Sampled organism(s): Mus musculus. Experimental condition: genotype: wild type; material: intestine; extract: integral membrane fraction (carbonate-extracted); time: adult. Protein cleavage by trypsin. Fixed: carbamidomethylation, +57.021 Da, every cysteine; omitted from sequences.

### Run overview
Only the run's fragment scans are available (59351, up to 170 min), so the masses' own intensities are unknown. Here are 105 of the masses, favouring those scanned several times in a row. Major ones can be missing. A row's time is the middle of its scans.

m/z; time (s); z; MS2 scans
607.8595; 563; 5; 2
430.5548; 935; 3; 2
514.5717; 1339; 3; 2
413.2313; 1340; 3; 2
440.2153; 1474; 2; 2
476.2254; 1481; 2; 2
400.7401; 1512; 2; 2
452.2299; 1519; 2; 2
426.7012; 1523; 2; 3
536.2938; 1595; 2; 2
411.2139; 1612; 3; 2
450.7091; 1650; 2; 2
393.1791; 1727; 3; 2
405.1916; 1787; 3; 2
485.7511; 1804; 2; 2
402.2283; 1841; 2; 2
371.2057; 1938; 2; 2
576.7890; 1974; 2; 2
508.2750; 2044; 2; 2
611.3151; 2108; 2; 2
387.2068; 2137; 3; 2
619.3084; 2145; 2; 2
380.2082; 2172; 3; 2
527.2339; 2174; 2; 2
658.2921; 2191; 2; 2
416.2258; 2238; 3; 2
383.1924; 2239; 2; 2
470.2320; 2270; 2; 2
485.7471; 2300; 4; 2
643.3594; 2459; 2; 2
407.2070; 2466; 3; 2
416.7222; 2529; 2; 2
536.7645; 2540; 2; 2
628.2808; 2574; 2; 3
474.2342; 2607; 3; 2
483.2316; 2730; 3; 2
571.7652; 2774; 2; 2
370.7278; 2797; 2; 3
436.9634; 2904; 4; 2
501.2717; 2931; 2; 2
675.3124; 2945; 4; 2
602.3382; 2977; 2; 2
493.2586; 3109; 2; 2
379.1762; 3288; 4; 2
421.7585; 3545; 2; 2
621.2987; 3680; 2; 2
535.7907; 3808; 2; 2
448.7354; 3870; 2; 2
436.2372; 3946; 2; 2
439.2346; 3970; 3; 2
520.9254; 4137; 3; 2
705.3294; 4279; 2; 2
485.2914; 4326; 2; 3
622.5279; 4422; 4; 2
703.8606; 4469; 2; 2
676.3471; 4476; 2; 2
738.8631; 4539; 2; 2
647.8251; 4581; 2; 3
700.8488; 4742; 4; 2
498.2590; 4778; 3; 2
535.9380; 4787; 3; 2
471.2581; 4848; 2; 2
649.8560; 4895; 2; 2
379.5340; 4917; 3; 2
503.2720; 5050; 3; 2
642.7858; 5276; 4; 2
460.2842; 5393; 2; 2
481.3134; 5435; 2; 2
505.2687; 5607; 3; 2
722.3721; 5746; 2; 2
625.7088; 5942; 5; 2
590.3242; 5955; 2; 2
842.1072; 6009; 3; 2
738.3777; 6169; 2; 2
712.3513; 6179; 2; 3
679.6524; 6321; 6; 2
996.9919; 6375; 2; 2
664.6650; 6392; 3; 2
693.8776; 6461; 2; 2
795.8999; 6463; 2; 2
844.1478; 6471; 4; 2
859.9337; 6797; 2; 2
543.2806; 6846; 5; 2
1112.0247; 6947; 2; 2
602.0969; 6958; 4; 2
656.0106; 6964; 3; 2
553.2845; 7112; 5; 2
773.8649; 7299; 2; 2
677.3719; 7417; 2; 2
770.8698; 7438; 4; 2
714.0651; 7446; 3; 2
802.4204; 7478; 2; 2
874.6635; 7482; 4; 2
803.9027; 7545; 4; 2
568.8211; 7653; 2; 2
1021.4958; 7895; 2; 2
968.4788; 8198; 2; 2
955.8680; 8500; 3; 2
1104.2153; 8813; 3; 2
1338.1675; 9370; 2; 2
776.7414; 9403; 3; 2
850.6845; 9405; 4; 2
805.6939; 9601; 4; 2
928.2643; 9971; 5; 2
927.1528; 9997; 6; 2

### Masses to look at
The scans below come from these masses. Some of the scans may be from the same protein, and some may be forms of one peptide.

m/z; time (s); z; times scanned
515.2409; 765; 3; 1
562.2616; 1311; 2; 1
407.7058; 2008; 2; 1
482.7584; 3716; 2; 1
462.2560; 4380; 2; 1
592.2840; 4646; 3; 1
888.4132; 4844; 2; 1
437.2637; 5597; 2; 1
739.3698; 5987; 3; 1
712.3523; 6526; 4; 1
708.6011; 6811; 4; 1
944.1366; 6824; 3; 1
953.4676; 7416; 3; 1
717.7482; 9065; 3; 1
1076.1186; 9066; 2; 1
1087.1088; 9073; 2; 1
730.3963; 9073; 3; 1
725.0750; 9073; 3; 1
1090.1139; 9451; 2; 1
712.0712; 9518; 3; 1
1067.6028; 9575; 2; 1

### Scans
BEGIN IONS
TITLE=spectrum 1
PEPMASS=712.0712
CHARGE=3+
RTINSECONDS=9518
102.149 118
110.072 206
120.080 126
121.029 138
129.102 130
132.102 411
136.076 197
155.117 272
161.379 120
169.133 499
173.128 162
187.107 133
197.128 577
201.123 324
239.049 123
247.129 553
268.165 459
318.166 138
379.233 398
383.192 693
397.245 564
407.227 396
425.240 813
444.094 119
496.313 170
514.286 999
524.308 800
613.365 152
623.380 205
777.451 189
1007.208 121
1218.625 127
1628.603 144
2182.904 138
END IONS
Plausible peptides:
1. (-17.03)-QLSIVVTALEGAAATLVPVADL (fairly confident)
Peak annotations: y1 (132.10), int(LS-CO) (173.13), a2 (197.13), int(LS) (201.12), y2 (247.13), int(PVA) (268.17), y3 (318.17), int(PVAD) (383.19), a4 (397.25), b4-H2O (407.23), b4 (425.24), a5 (496.31), y5 (514.29), b5 (524.31), b6 (623.38), b8-H2O (777.45)

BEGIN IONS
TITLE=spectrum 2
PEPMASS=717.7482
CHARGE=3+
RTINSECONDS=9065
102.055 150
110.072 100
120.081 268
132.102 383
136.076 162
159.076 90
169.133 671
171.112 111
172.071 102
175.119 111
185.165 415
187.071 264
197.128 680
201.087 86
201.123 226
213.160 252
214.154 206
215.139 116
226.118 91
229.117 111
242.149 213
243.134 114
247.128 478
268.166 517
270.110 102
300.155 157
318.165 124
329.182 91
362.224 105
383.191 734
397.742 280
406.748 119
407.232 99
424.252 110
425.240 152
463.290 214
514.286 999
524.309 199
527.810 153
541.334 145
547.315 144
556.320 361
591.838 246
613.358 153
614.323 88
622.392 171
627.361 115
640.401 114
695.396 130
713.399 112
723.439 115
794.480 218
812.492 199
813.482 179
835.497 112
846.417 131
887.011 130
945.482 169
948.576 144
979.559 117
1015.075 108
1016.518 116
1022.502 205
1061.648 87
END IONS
Compared with scan 1, this peptide measures about 17.03 Da heavier. Recurring here: that scan's y1, y2, y3 and y5. Moved by the same mass: scan 1's b5 to 541.33, b6 to 640.40.
Plausible peptides:
1. QLSIVVTALEGAAATLVPVADL (fairly confident)
Peak annotations: imm(E) (102.06), y1 (132.10), a2 (214.15), y2-H2O (229.12), b2 (242.15), y2 (247.13), int(PVA) (268.17), y3-H2O (300.16), y3 (318.17), b3 (329.18), int(PVAD) (383.19), b4-H2O (424.25), b4-NH3 (425.24), y5 (514.29), b5-NH3 (524.31), b5 (541.33), y6 (613.36), b6-H2O (622.39), b6 (640.40), b7-H2O (723.44), b8-H2O (794.48), b8 (812.49)

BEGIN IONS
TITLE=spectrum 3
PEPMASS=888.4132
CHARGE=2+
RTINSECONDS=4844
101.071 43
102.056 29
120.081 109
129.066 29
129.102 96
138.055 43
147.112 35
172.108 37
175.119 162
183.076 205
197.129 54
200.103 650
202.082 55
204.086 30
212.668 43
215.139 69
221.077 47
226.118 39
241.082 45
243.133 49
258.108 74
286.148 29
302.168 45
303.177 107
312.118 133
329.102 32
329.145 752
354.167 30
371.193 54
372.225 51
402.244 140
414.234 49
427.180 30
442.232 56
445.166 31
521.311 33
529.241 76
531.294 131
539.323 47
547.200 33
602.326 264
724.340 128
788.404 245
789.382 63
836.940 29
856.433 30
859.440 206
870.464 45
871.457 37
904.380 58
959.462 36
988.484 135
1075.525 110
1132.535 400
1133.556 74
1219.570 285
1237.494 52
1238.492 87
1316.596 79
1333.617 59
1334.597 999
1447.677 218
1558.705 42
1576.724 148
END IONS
Plausible peptides:
1. AQEIN(+0.98)SGSEAWAEVQR (confident)
Peak annotations: imm(Q) (101.07), imm(E) (102.06), a2 (172.11), y1 (175.12), b2-NH3 (183.08), b2 (200.10), int(EI-CO) (215.14), int(EI) (243.13), int(QE) (258.11), y2-NH3 (286.15), y2 (303.18), b3-NH3 (312.12), b3 (329.15), int(QEI) (371.19), y3 (402.24), a4 (414.23), b4 (442.23), y5 (602.33), y13²⁺ (724.34), y6 (788.40), y7 (859.44), y8 (988.48), y9 (1075.53), y10 (1132.54), y11 (1219.57), y12-H2O (1316.60), y12 (1334.60), y13 (1447.68), y14-H2O (1558.71), y14 (1576.72)

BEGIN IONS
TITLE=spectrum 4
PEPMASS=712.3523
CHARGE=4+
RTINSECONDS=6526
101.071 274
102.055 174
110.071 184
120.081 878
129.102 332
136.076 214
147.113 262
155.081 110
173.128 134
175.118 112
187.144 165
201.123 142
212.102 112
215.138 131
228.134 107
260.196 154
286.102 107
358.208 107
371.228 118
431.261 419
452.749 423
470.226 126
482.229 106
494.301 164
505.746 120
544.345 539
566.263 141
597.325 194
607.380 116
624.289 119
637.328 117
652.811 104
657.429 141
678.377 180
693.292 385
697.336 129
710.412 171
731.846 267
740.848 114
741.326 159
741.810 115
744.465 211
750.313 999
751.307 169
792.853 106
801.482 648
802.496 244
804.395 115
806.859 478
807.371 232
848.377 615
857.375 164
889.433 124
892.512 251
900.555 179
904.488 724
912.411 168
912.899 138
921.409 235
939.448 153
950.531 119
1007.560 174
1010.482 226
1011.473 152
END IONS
Plausible peptides:
1. HYSHVLW(+15.99)APNTASVDTFPGLANAYAK (tentative)
Peak annotations: imm(H) (110.07), imm(F) (120.08), y1-H2O (129.10), imm(Y) (136.08), y1 (147.11), y2-NH3 (201.12), y9²⁺ (452.75), b7²⁺ (470.23), b8²⁺ (505.75), b5 (624.29), y6 (637.33), b11-H2O²⁺ (652.81), b12²⁺ (697.34), b13-H2O²⁺ (731.85), b13²⁺ (740.85), y9 (904.49), b7 (939.45), b8 (1010.48), b18-H2O²⁺ (1011.47)

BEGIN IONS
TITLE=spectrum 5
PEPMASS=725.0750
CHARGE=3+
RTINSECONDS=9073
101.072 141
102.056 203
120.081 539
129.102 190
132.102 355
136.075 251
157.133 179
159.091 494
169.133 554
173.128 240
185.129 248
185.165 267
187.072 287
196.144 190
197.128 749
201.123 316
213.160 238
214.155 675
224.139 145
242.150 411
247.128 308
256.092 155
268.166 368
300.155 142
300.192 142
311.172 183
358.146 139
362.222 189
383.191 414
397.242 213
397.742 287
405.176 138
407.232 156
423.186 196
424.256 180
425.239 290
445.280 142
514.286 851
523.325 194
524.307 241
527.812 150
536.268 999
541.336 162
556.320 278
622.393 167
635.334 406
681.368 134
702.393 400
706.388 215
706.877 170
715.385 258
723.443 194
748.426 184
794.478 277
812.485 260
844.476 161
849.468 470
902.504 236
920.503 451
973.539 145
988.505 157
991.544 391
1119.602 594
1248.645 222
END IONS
Relative to scan 2, this peptide measures about 21.98 Da heavier. Shared peaks include scan 2's b2, b5, b8 and y1. Moved by the same mass: that scan's y5 to 536.27, y6 to 635.33.
Plausible peptides:
1. QLSIVVTALEGAAATLVPVADL, carrying a sodium ion in place of a proton (+21.982 Da) at an undetermined site (fairly confident)
Peak annotations: a1 (101.07), imm(E) (102.06), y1 (132.10), int(AL-CO) (157.13), int(VP-CO) (169.13), int(LS-CO) (173.13), int(AL) (185.13), int(IV-CO) (185.17), int(EG) (187.07), int(VP) (197.13), int(LS) (201.12), int(IV) (213.16), a2 (214.16), b2-H2O (224.14), b2 (242.15), int(PVA) (268.17), int(LEG) (300.16), int(SIV) (300.19), b3-H2O (311.17), int(PVAD(+21.98)) (405.18), b4-H2O (424.26), b4-NH3 (425.24), b5-H2O (523.33), b5-NH3 (524.31), y5 (536.27), b5 (541.34), b6-H2O (622.39), y6 (635.33), b7-H2O (723.44), y7 (748.43), b8-H2O (794.48), b8 (812.49), y8 (849.47), y9 (920.50), y10-H2O (973.54), y10 (991.54), y12 (1119.60), y13 (1248.65)

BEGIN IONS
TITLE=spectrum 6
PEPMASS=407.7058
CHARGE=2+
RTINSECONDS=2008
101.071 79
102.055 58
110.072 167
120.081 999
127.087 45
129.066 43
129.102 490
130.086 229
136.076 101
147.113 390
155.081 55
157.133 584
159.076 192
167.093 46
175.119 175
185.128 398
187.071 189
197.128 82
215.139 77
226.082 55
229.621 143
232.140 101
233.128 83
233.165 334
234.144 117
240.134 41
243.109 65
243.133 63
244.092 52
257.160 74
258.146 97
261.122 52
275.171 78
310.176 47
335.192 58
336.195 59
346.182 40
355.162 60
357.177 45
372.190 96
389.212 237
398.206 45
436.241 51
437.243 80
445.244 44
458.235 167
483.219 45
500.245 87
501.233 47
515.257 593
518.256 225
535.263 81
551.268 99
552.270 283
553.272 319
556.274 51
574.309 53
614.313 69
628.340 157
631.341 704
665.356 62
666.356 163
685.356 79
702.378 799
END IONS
Plausible peptides:
1. DALGPEGR (leaning)
Peak annotations: imm(E) (102.06), a2 (159.08), y1 (175.12), b2 (187.07), y4²⁺ (229.62), y2 (232.14), b4 (357.18), y4 (458.24), y5 (515.26), y6 (628.34)

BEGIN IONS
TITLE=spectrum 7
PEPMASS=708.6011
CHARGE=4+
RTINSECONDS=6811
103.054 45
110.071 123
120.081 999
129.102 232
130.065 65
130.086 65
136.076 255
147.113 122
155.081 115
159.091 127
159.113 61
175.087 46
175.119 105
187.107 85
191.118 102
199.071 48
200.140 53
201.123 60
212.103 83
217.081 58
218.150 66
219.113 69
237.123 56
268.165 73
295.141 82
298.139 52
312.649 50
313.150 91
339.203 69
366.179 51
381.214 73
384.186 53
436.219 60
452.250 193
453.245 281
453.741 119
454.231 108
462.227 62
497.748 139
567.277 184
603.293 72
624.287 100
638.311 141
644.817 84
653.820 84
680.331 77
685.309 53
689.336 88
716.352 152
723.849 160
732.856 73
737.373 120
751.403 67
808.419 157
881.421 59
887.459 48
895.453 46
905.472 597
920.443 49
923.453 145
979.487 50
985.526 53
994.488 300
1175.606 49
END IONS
Plausible peptides:
1. HYSHVLWAPNTASVDTFPGLAN(+0.98)AYAK (confident)
Peak annotations: imm(H) (110.07), imm(F) (120.08), y1-H2O (129.10), y1-NH3 (130.09), imm(Y) (136.08), y1 (147.11), int(PG) (155.08), imm(W) (159.09), int(SV-CO) (159.11), int(SV) (187.11), int(DT-H2O) (199.07), y2-H2O (200.14), y2-NH3 (201.12), int(PN) (212.10), int(DT) (217.08), y2 (218.15), int(PGL) (268.17), int(PNT-H2O) (295.14), b5²⁺ (312.65), int(PNT) (313.15), int(PGLA) (339.20), y3 (381.21), int(APNT) (384.19), b11³⁺ (436.22), y4 (452.25), y9²⁺ (453.25), int(PGLAN(+0.98)) (454.23), b7²⁺ (462.23), b8²⁺ (497.75), y5 (567.28), b10²⁺ (603.29), b5 (624.29), y6 (638.31), b11-H2O²⁺ (644.82), b11²⁺ (653.82), b12-H2O²⁺ (680.33), b12²⁺ (689.34), b13-H2O²⁺ (723.85), b13²⁺ (732.86), b6 (737.37), y7 (751.40), y8 (808.42), b16-H2O²⁺ (881.42), a7 (895.45), y9 (905.47), b7 (923.45), b8 (994.49)

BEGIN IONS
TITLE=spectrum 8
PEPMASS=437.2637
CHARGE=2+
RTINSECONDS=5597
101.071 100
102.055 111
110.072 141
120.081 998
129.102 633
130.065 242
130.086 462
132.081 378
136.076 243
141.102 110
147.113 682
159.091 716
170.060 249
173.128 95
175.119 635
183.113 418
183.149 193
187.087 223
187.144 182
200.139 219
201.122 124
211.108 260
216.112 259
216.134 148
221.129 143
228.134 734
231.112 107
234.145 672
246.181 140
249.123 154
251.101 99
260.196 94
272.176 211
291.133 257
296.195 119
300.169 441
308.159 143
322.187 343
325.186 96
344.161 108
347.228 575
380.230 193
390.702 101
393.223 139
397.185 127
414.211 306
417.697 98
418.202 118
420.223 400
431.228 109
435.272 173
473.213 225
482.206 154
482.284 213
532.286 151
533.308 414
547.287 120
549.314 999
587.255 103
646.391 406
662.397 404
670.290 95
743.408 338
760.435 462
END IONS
Plausible peptides:
1. LNLWISK (confident)
Peak annotations: y1-H2O (129.10), y1-NH3 (130.09), y1 (147.11), imm(W) (159.09), a2 (200.14), b2-NH3 (211.11), y2-H2O (216.13), b2 (228.13), y2 (234.15), y3 (347.23), int(NLW) (414.21), y4 (533.31), y5 (646.39), y6-NH3 (743.41), y6 (760.44)

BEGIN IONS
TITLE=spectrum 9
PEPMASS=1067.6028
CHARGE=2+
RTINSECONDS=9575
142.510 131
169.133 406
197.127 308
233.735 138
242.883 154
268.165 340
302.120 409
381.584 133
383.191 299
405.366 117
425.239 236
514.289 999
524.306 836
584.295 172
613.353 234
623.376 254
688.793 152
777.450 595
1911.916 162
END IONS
Same neutral mass as scan 1, in a different charge state. Recurring here: scan 1's b4, b5, b6 and y5.
Plausible peptides:
1. (-17.03)-QLSIVVTALEGAAATLVPVADL (tentative)
Peak annotations: a2 (197.13), int(PVA) (268.17), int(PVAD) (383.19), b4 (425.24), y5 (514.29), b5 (524.31), y6 (613.35), b6 (623.38), b8-H2O (777.45)

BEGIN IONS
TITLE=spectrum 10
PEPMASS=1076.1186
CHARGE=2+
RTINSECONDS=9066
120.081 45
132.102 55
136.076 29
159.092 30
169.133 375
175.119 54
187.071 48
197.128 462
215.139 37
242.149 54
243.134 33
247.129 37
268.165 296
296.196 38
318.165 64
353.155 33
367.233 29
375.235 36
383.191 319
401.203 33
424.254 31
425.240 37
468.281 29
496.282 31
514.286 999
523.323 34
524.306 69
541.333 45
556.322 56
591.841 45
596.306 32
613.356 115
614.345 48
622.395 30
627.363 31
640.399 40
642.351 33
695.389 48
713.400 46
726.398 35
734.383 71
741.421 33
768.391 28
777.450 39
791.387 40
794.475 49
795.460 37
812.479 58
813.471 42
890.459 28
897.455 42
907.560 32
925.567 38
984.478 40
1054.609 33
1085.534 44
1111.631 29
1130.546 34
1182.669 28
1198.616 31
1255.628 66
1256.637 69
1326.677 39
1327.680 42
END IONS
Same neutral mass as scan 2, in a different charge state and at about the same time. Recurring here: scan 2's b5, b6, b8, y1, y2, y3, y5 and y6.
Plausible peptides:
1. QLSIVVTALEGAAATLVPVADL (confident)
Peak annotations: y1 (132.10), b2 (242.15), y2 (247.13), int(PVA) (268.17), int(VPV) (296.20), y3 (318.17), int(VPVA) (367.23), int(PVAD) (383.19), b4-H2O (424.25), b4-NH3 (425.24), y5 (514.29), b5-H2O (523.32), b5-NH3 (524.31), b5 (541.33), y6 (613.36), b6-H2O (622.40), b6 (640.40), b8-H2O (794.48), b8-NH3 (795.46), b8 (812.48), b9-H2O (907.56), b9 (925.57), b10 (1054.61), b11 (1111.63), b12 (1182.67)

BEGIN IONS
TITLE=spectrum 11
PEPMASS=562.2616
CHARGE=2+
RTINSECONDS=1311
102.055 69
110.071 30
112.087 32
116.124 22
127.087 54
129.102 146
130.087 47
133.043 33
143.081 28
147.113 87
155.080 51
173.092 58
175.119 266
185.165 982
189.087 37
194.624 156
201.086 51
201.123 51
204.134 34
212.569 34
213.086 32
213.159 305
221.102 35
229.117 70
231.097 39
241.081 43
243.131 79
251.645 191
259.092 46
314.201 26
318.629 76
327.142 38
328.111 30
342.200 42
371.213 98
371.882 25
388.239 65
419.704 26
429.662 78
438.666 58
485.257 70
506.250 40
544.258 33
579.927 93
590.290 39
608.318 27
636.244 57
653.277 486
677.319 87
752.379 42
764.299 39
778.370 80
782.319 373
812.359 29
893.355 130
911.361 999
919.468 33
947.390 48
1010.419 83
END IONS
Plausible peptides:
1. LDIETM(+15.99)EEK (tentative)
Peak annotations: imm(E) (102.06), y1-H2O (129.10), y1-NH3 (130.09), y1 (147.11), a2 (201.12), b2 (229.12), y5-NH3²⁺ (318.63), y5²⁺ (327.14), b3 (342.20), y5-NH3 (636.24), y5 (653.28), y6 (782.32), y8 (1010.42)

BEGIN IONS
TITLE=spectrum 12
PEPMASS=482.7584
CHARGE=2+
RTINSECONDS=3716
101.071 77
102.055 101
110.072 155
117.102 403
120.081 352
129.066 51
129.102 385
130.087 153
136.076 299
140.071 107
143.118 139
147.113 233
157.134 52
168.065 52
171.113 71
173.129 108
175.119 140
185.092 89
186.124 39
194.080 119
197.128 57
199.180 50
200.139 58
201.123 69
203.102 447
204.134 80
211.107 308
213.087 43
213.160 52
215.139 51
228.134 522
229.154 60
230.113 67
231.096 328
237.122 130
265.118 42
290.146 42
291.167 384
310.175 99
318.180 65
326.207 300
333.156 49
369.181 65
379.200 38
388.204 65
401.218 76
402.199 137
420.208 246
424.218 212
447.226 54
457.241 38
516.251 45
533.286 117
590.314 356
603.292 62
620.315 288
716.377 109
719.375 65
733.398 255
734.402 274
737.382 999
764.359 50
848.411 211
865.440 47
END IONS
Plausible peptides:
1. VQFGIESGK (confident)
Peak annotations: imm(Q) (101.07), imm(E) (102.06), imm(F) (120.08), y1-H2O (129.10), y1-NH3 (130.09), int(GI-CO) (143.12), y1 (147.11), int(GI) (171.11), y2-H2O (186.12), a2 (200.14), y2 (204.13), b2-NH3 (211.11), b2 (228.13), y3 (291.17), int(FGI) (318.18), int(QFG) (333.16), y4-H2O (402.20), y4 (420.21), y8-H2O²⁺ (424.22), int(FGIE) (447.23), y6 (590.31), y7-H2O (719.38), y7 (737.38), y8-NH3 (848.41), y8 (865.44)

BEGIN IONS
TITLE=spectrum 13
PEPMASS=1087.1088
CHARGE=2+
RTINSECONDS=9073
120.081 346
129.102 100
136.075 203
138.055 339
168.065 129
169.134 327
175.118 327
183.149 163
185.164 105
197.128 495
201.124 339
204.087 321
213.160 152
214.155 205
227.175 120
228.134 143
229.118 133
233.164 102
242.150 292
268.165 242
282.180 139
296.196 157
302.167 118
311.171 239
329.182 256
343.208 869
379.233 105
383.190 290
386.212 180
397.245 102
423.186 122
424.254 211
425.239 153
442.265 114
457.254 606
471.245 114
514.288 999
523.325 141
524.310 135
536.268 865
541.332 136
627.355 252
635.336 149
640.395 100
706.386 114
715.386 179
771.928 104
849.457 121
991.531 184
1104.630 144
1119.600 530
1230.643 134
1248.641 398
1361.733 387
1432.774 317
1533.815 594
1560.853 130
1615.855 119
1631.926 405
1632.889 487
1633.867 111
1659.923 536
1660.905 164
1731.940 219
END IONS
Same neutral mass as scan 5, in a different charge state and at about the same time. Recurring here: scan 5's b2, b5, y5, y6, y8, y10, y12 and y13.
Plausible peptides:
1. QLSIVVTALEGAAATLVPVADL plus a sodium ion in place of a proton (+21.982 Da), site not determined (leaning)
2. LQSIVVTALEGAAATLVPVADL, carrying a sodium ion in place of a proton (+21.982 Da) at an undetermined site (doubtful)
Peak annotations (top candidate): a2 (214.16), b2 (242.15), int(PVA) (268.17), int(VPV) (296.20), b3-H2O (311.17), b3 (329.18), b4-H2O (424.25), b4-NH3 (425.24), b4 (442.27), b5-H2O (523.33), b5-NH3 (524.31), y5 (536.27), b5 (541.33), y6 (635.34), b6 (640.40), y8 (849.46), y10 (991.53), y12 (1119.60), y13-H2O (1230.64), y13 (1248.64), y14 (1361.73), y15 (1432.77), y16 (1533.82), y17 (1632.89), y18 (1731.94)

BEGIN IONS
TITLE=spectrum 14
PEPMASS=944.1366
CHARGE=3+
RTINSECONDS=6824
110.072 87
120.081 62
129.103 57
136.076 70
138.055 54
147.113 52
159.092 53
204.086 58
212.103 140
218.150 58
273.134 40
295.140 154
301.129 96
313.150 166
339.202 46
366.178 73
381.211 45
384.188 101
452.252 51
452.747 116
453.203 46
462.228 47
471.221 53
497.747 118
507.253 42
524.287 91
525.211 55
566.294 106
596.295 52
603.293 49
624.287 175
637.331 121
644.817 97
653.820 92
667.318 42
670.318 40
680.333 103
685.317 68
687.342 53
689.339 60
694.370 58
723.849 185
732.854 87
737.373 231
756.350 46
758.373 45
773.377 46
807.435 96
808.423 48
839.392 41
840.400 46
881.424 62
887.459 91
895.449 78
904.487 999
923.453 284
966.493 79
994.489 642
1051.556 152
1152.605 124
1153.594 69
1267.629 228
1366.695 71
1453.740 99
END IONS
Relative to scan 7, the neutral mass is about 0.99 Da lighter. The peaks in common include that scan's b10²⁺, b11²⁺, b12²⁺, b13²⁺, y1, y2, y3 and y4. Shifted by that mass, divided by the ion's charge: scan 7's y5 to 566.29, y6 to 637.33, y8 to 807.44, y9 to 904.49, y9²⁺ to 452.75.
Plausible peptides:
1. HYSHVLWAPNTASVDTFPGLANAYAK (confident)
Peak annotations: imm(H) (110.07), imm(F) (120.08), y1-H2O (129.10), imm(Y) (136.08), y1 (147.11), imm(W) (159.09), int(PN) (212.10), y2 (218.15), a2 (273.13), int(PNT-H2O) (295.14), b2 (301.13), int(PNT) (313.15), int(PGLA) (339.20), y3 (381.21), int(APNT) (384.19), y4 (452.25), y9²⁺ (452.75), b7²⁺ (462.23), int(PNTAS) (471.22), b8²⁺ (497.75), y5 (566.29), a5 (596.30), b10²⁺ (603.29), b5 (624.29), y6 (637.33), b11-H2O²⁺ (644.82), b11²⁺ (653.82), b12-H2O²⁺ (680.33), b12²⁺ (689.34), b13-H2O²⁺ (723.85), b13²⁺ (732.85), b6 (737.37), b14-H2O²⁺ (773.38), y8 (807.44), b16-H2O²⁺ (881.42), y9-NH3 (887.46), y9 (904.49), b7 (923.45), a8 (966.49), b8 (994.49), y10 (1051.56), y11 (1152.61), y22²⁺ (1153.59), y12 (1267.63), y13 (1366.70), y14 (1453.74)

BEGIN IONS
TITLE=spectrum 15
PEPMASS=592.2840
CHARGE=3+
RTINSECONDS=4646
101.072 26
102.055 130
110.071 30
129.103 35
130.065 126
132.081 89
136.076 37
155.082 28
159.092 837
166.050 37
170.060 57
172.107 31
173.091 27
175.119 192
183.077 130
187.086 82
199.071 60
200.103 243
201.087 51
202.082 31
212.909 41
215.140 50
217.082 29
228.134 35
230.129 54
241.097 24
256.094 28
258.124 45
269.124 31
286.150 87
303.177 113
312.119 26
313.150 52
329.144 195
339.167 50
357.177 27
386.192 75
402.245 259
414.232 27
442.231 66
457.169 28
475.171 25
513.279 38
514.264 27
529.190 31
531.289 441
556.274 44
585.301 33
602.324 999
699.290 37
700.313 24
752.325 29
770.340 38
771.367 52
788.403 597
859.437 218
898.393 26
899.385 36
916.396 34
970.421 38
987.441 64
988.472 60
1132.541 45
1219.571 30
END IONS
Against scan 3, this peptide measures about 0.98 Da lighter. Shared peaks include scan 3's y2, y3, y5, y6, y7, y8, y10 and y11.
Plausible peptides:
1. AQEINSGSEAWAEVQR (confident)
Peak annotations: imm(Q) (101.07), imm(E) (102.06), imm(W) (159.09), a2 (172.11), int(EA-CO) (173.09), y1 (175.12), b2-NH3 (183.08), int(SE-H2O) (199.07), b2 (200.10), int(EA) (201.09), int(NS) (202.08), int(SE) (217.08), int(IN) (228.13), int(AW-CO) (230.13), int(AW) (258.12), y2-NH3 (286.15), y2 (303.18), b3-NH3 (312.12), b3 (329.14), int(EIN-H2O) (339.17), int(EIN) (357.18), y6-NH3²⁺ (386.19), y3 (402.25), a4 (414.23), b4 (442.23), y4-H2O (513.28), y4-NH3 (514.26), y4 (531.29), b5 (556.27), y5-NH3 (585.30), y5 (602.32), b7 (700.31), b8-NH3 (770.34), y6-NH3 (771.37), y6 (788.40), y7 (859.44), b9-H2O (898.39), b9-NH3 (899.39), b9 (916.40), b10-NH3 (970.42), b10 (987.44), y8 (988.47), y10 (1132.54), y11 (1219.57)

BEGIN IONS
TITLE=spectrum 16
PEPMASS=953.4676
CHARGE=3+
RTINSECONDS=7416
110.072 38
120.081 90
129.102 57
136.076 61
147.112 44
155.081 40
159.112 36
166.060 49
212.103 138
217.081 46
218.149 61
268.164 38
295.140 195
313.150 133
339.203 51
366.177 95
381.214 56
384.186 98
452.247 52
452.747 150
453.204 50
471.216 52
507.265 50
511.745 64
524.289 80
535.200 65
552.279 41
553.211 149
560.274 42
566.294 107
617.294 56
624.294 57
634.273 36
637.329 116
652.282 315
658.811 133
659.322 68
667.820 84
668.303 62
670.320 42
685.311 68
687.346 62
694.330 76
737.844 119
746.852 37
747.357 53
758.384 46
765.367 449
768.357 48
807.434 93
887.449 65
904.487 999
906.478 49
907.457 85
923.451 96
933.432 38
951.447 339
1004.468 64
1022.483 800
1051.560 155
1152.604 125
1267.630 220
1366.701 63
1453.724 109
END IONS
Relative to scan 14, the neutral mass is about 27.99 Da heavier. Recurring here: scan 14's y8, y9, y9²⁺, y10, y11, y12, y13 and y14. Moved by the same mass, divided by the ion's charge: that scan's b5 to 652.28, b6 to 765.37, b7 to 951.45, b8 to 1022.48, b8²⁺ to 511.75.
Plausible peptides:
1. (+27.99)-HYSHVLWAPNTASVDTFPGLANAYAK (fairly confident)
Peak annotations: imm(H) (110.07), imm(F) (120.08), y1-H2O (129.10), imm(Y) (136.08), y1 (147.11), int(PG) (155.08), b1 (166.06), int(PN) (212.10), int(DT) (217.08), y2 (218.15), int(PGL) (268.16), int(PNT-H2O) (295.14), int(PNT) (313.15), int(PGLA) (339.20), y3 (381.21), int(APNT) (384.19), y4 (452.25), y9²⁺ (452.75), int(PNTAS) (471.22), b8²⁺ (511.75), b4-H2O (535.20), b4 (553.21), b9²⁺ (560.27), y5 (566.29), b10²⁺ (617.29), b5-H2O (634.27), y6 (637.33), b5 (652.28), b11-H2O²⁺ (658.81), b11²⁺ (667.82), b12-H2O²⁺ (694.33), b13-H2O²⁺ (737.84), b13²⁺ (746.85), b6-H2O (747.36), b6 (765.37), y8 (807.43), y9 (904.49), a7 (923.45), b7-H2O (933.43), b7 (951.45), b8-H2O (1004.47), b8 (1022.48), y10 (1051.56), y11 (1152.60), y12 (1267.63), y13 (1366.70), y14 (1453.72)

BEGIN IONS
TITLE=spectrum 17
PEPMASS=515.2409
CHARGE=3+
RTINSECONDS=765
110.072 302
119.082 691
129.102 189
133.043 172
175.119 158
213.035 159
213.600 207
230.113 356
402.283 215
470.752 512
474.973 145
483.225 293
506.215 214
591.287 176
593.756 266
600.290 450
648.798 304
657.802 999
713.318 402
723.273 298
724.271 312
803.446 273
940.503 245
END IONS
Plausible peptides:
1. TQDSGDHGSQEVRK (fairly confident)
Peak annotations: imm(H) (110.07), y1-H2O (129.10), b2 (230.11), y3 (402.28), y8²⁺ (470.75), y11-H2O²⁺ (591.29), y11²⁺ (600.29), y12-H2O²⁺ (648.80), y12²⁺ (657.80), y13-NH3²⁺ (713.32), b7-H2O (723.27), y7 (803.45), y8 (940.50)

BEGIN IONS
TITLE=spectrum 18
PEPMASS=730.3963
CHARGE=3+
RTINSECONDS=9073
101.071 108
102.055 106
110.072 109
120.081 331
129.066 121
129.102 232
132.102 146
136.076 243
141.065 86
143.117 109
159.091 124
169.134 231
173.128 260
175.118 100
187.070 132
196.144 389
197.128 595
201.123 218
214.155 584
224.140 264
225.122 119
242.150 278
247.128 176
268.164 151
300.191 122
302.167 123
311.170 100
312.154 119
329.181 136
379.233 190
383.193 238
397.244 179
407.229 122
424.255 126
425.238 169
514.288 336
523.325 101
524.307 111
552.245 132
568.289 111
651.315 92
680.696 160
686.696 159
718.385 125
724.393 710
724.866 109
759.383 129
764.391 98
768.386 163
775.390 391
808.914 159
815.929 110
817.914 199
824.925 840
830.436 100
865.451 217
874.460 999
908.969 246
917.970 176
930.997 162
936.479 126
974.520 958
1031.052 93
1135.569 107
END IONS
Plausible peptides: no peptide assigned

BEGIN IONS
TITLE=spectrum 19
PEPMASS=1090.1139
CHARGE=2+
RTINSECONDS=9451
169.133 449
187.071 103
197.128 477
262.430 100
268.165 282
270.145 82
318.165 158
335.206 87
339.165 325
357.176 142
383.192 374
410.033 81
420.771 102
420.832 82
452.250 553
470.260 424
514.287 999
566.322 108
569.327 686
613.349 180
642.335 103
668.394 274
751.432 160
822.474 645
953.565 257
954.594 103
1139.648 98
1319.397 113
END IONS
Plausible peptides:
1. (+27.99)-QLSIVVTALEGAAATLVPVADL (tentative)
Peak annotations: int(VP-CO) (169.13), int(EG) (187.07), int(VP) (197.13), int(PVA) (268.17), b2 (270.15), y3 (318.17), b3-H2O (339.17), b3 (357.18), int(PVAD) (383.19), b4-H2O (452.25), b4 (470.26), y5 (514.29), b5 (569.33), y6 (613.35), b6 (668.39), b7-H2O (751.43), b8-H2O (822.47), b9 (953.57)

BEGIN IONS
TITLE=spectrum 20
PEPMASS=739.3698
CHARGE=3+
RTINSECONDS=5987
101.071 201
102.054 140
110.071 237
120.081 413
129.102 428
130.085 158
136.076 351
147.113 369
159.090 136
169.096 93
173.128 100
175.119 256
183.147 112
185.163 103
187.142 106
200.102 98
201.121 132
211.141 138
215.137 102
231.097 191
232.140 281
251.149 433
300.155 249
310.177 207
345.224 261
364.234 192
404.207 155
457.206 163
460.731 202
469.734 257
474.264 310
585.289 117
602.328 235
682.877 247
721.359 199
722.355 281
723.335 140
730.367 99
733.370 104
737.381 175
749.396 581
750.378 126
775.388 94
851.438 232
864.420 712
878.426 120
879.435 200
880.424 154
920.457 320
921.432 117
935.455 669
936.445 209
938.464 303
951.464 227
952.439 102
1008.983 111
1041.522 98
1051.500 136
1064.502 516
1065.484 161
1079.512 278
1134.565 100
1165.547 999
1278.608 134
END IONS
Plausible peptides:
1. LHLGSTQNSLTEADFQELGR (confident)
Peak annotations: imm(Q) (101.07), imm(E) (102.05), imm(H) (110.07), imm(F) (120.08), y1 (175.12), int(LT-CO) (187.14), int(LT) (215.14), int(TE) (231.10), y2 (232.14), b2 (251.15), int(ELG) (300.16), y3 (345.22), b3 (364.23), b9-H2O²⁺ (460.73), b9²⁺ (469.73), y4 (474.26), y5-NH3 (585.29), y5 (602.33), prec-H2O³⁺ (733.37), b7 (737.38), y6 (749.40), b8 (851.44), y7 (864.42), b9-H2O (920.46), b9-NH3 (921.43), y8 (935.46), b17²⁺ (936.45), b9 (938.46), y9 (1064.50), y10 (1165.55)

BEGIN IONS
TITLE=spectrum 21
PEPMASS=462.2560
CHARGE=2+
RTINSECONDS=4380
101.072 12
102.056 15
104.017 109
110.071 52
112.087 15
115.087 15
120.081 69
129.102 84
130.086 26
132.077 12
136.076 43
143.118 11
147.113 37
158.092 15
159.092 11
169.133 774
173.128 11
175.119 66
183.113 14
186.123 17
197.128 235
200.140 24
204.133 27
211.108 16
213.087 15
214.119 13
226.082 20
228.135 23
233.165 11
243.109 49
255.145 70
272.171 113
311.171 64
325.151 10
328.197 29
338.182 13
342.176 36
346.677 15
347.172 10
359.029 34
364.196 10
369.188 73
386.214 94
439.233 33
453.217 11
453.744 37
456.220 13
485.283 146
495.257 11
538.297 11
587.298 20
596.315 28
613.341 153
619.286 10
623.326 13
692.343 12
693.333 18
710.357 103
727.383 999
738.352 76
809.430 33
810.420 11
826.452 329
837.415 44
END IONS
Plausible peptides:
1. LTNRTYR (confident)
Peak annotations: imm(R-NH3) (112.09), imm(Y) (136.08), y1-NH3 (158.09), y1 (175.12), b2-H2O (197.13), b3-H2O (311.17), y2 (338.18), y5-NH3²⁺ (346.68), y3 (439.23), prec-NH3²⁺ (453.74), b4 (485.28), y5-NH3 (692.34), y6 (810.42)

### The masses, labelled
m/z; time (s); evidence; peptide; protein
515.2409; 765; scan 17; TQDSGDHGSQEVRK; Lad1
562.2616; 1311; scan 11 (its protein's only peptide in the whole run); LDIETM(+15.99)EEK (uncertain); Ell2, if the peptide is right (rests on one peptide)
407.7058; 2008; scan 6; DALGPEGR (uncertain); Pklr, if the peptide is right
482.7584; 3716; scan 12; VQFGIESGK; Pklr
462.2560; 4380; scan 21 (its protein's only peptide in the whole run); LTNRTYR; Rhbdf1 (rests on one peptide)
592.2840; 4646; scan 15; AQEINSGSEAWAEVQR; Naaladl1
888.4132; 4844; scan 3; AQEIN(+0.98)SGSEAWAEVQR; Naaladl1
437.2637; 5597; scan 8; LNLWISK; Lad1
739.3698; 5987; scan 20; LHLGSTQNSLTEADFQELGR; Vps4b
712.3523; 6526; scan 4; HYSHVLW(+15.99)APNTASVDTFPGLANAYAK (only a guess); Naaladl1, if the peptide is right
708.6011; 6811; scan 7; HYSHVLWAPNTASVDTFPGLAN(+0.98)AYAK; Naaladl1
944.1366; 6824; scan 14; HYSHVLWAPNTASVDTFPGLANAYAK; Naaladl1
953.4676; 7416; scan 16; (+27.99)-HYSHVLWAPNTASVDTFPGLANAYAK; Naaladl1
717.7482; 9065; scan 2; QLSIVVTALEGAAATLVPVADL; Naaladl1
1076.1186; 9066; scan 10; QLSIVVTALEGAAATLVPVADL; Naaladl1
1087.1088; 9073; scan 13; QLSIVVTALEGAAATLVPVADL with a sodium ion in place of a proton (+21.982 Da); the site is not settled (uncertain); Naaladl1, if the peptide is right
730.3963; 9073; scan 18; unassigned; -
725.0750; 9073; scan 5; QLSIVVTALEGAAATLVPVADL + a sodium ion in place of a proton (+21.982 Da) (site open); Naaladl1
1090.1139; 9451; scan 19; (+27.99)-QLSIVVTALEGAAATLVPVADL (only a guess); Naaladl1, if the peptide is right
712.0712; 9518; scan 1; (-17.03)-QLSIVVTALEGAAATLVPVADL; Naaladl1
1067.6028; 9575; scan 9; (-17.03)-QLSIVVTALEGAAATLVPVADL (uncertain); Naaladl1, if the peptide is right

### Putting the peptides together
- Scans 1, 2, 3, 5, 7, 10, 14, 15 and 16: 3 peptides of Aminopeptidase NAALADL1 (Naaladl1, Q7M758). These scans cover residues 682-745 of its 745 residues. Scans 4, 9, 13 and 19 may belong here too.
- Scans 8 and 17: 2 peptides of Ladinin-1 (Lad1, P57016). These scans cover residues 486-506 of its 528 residues.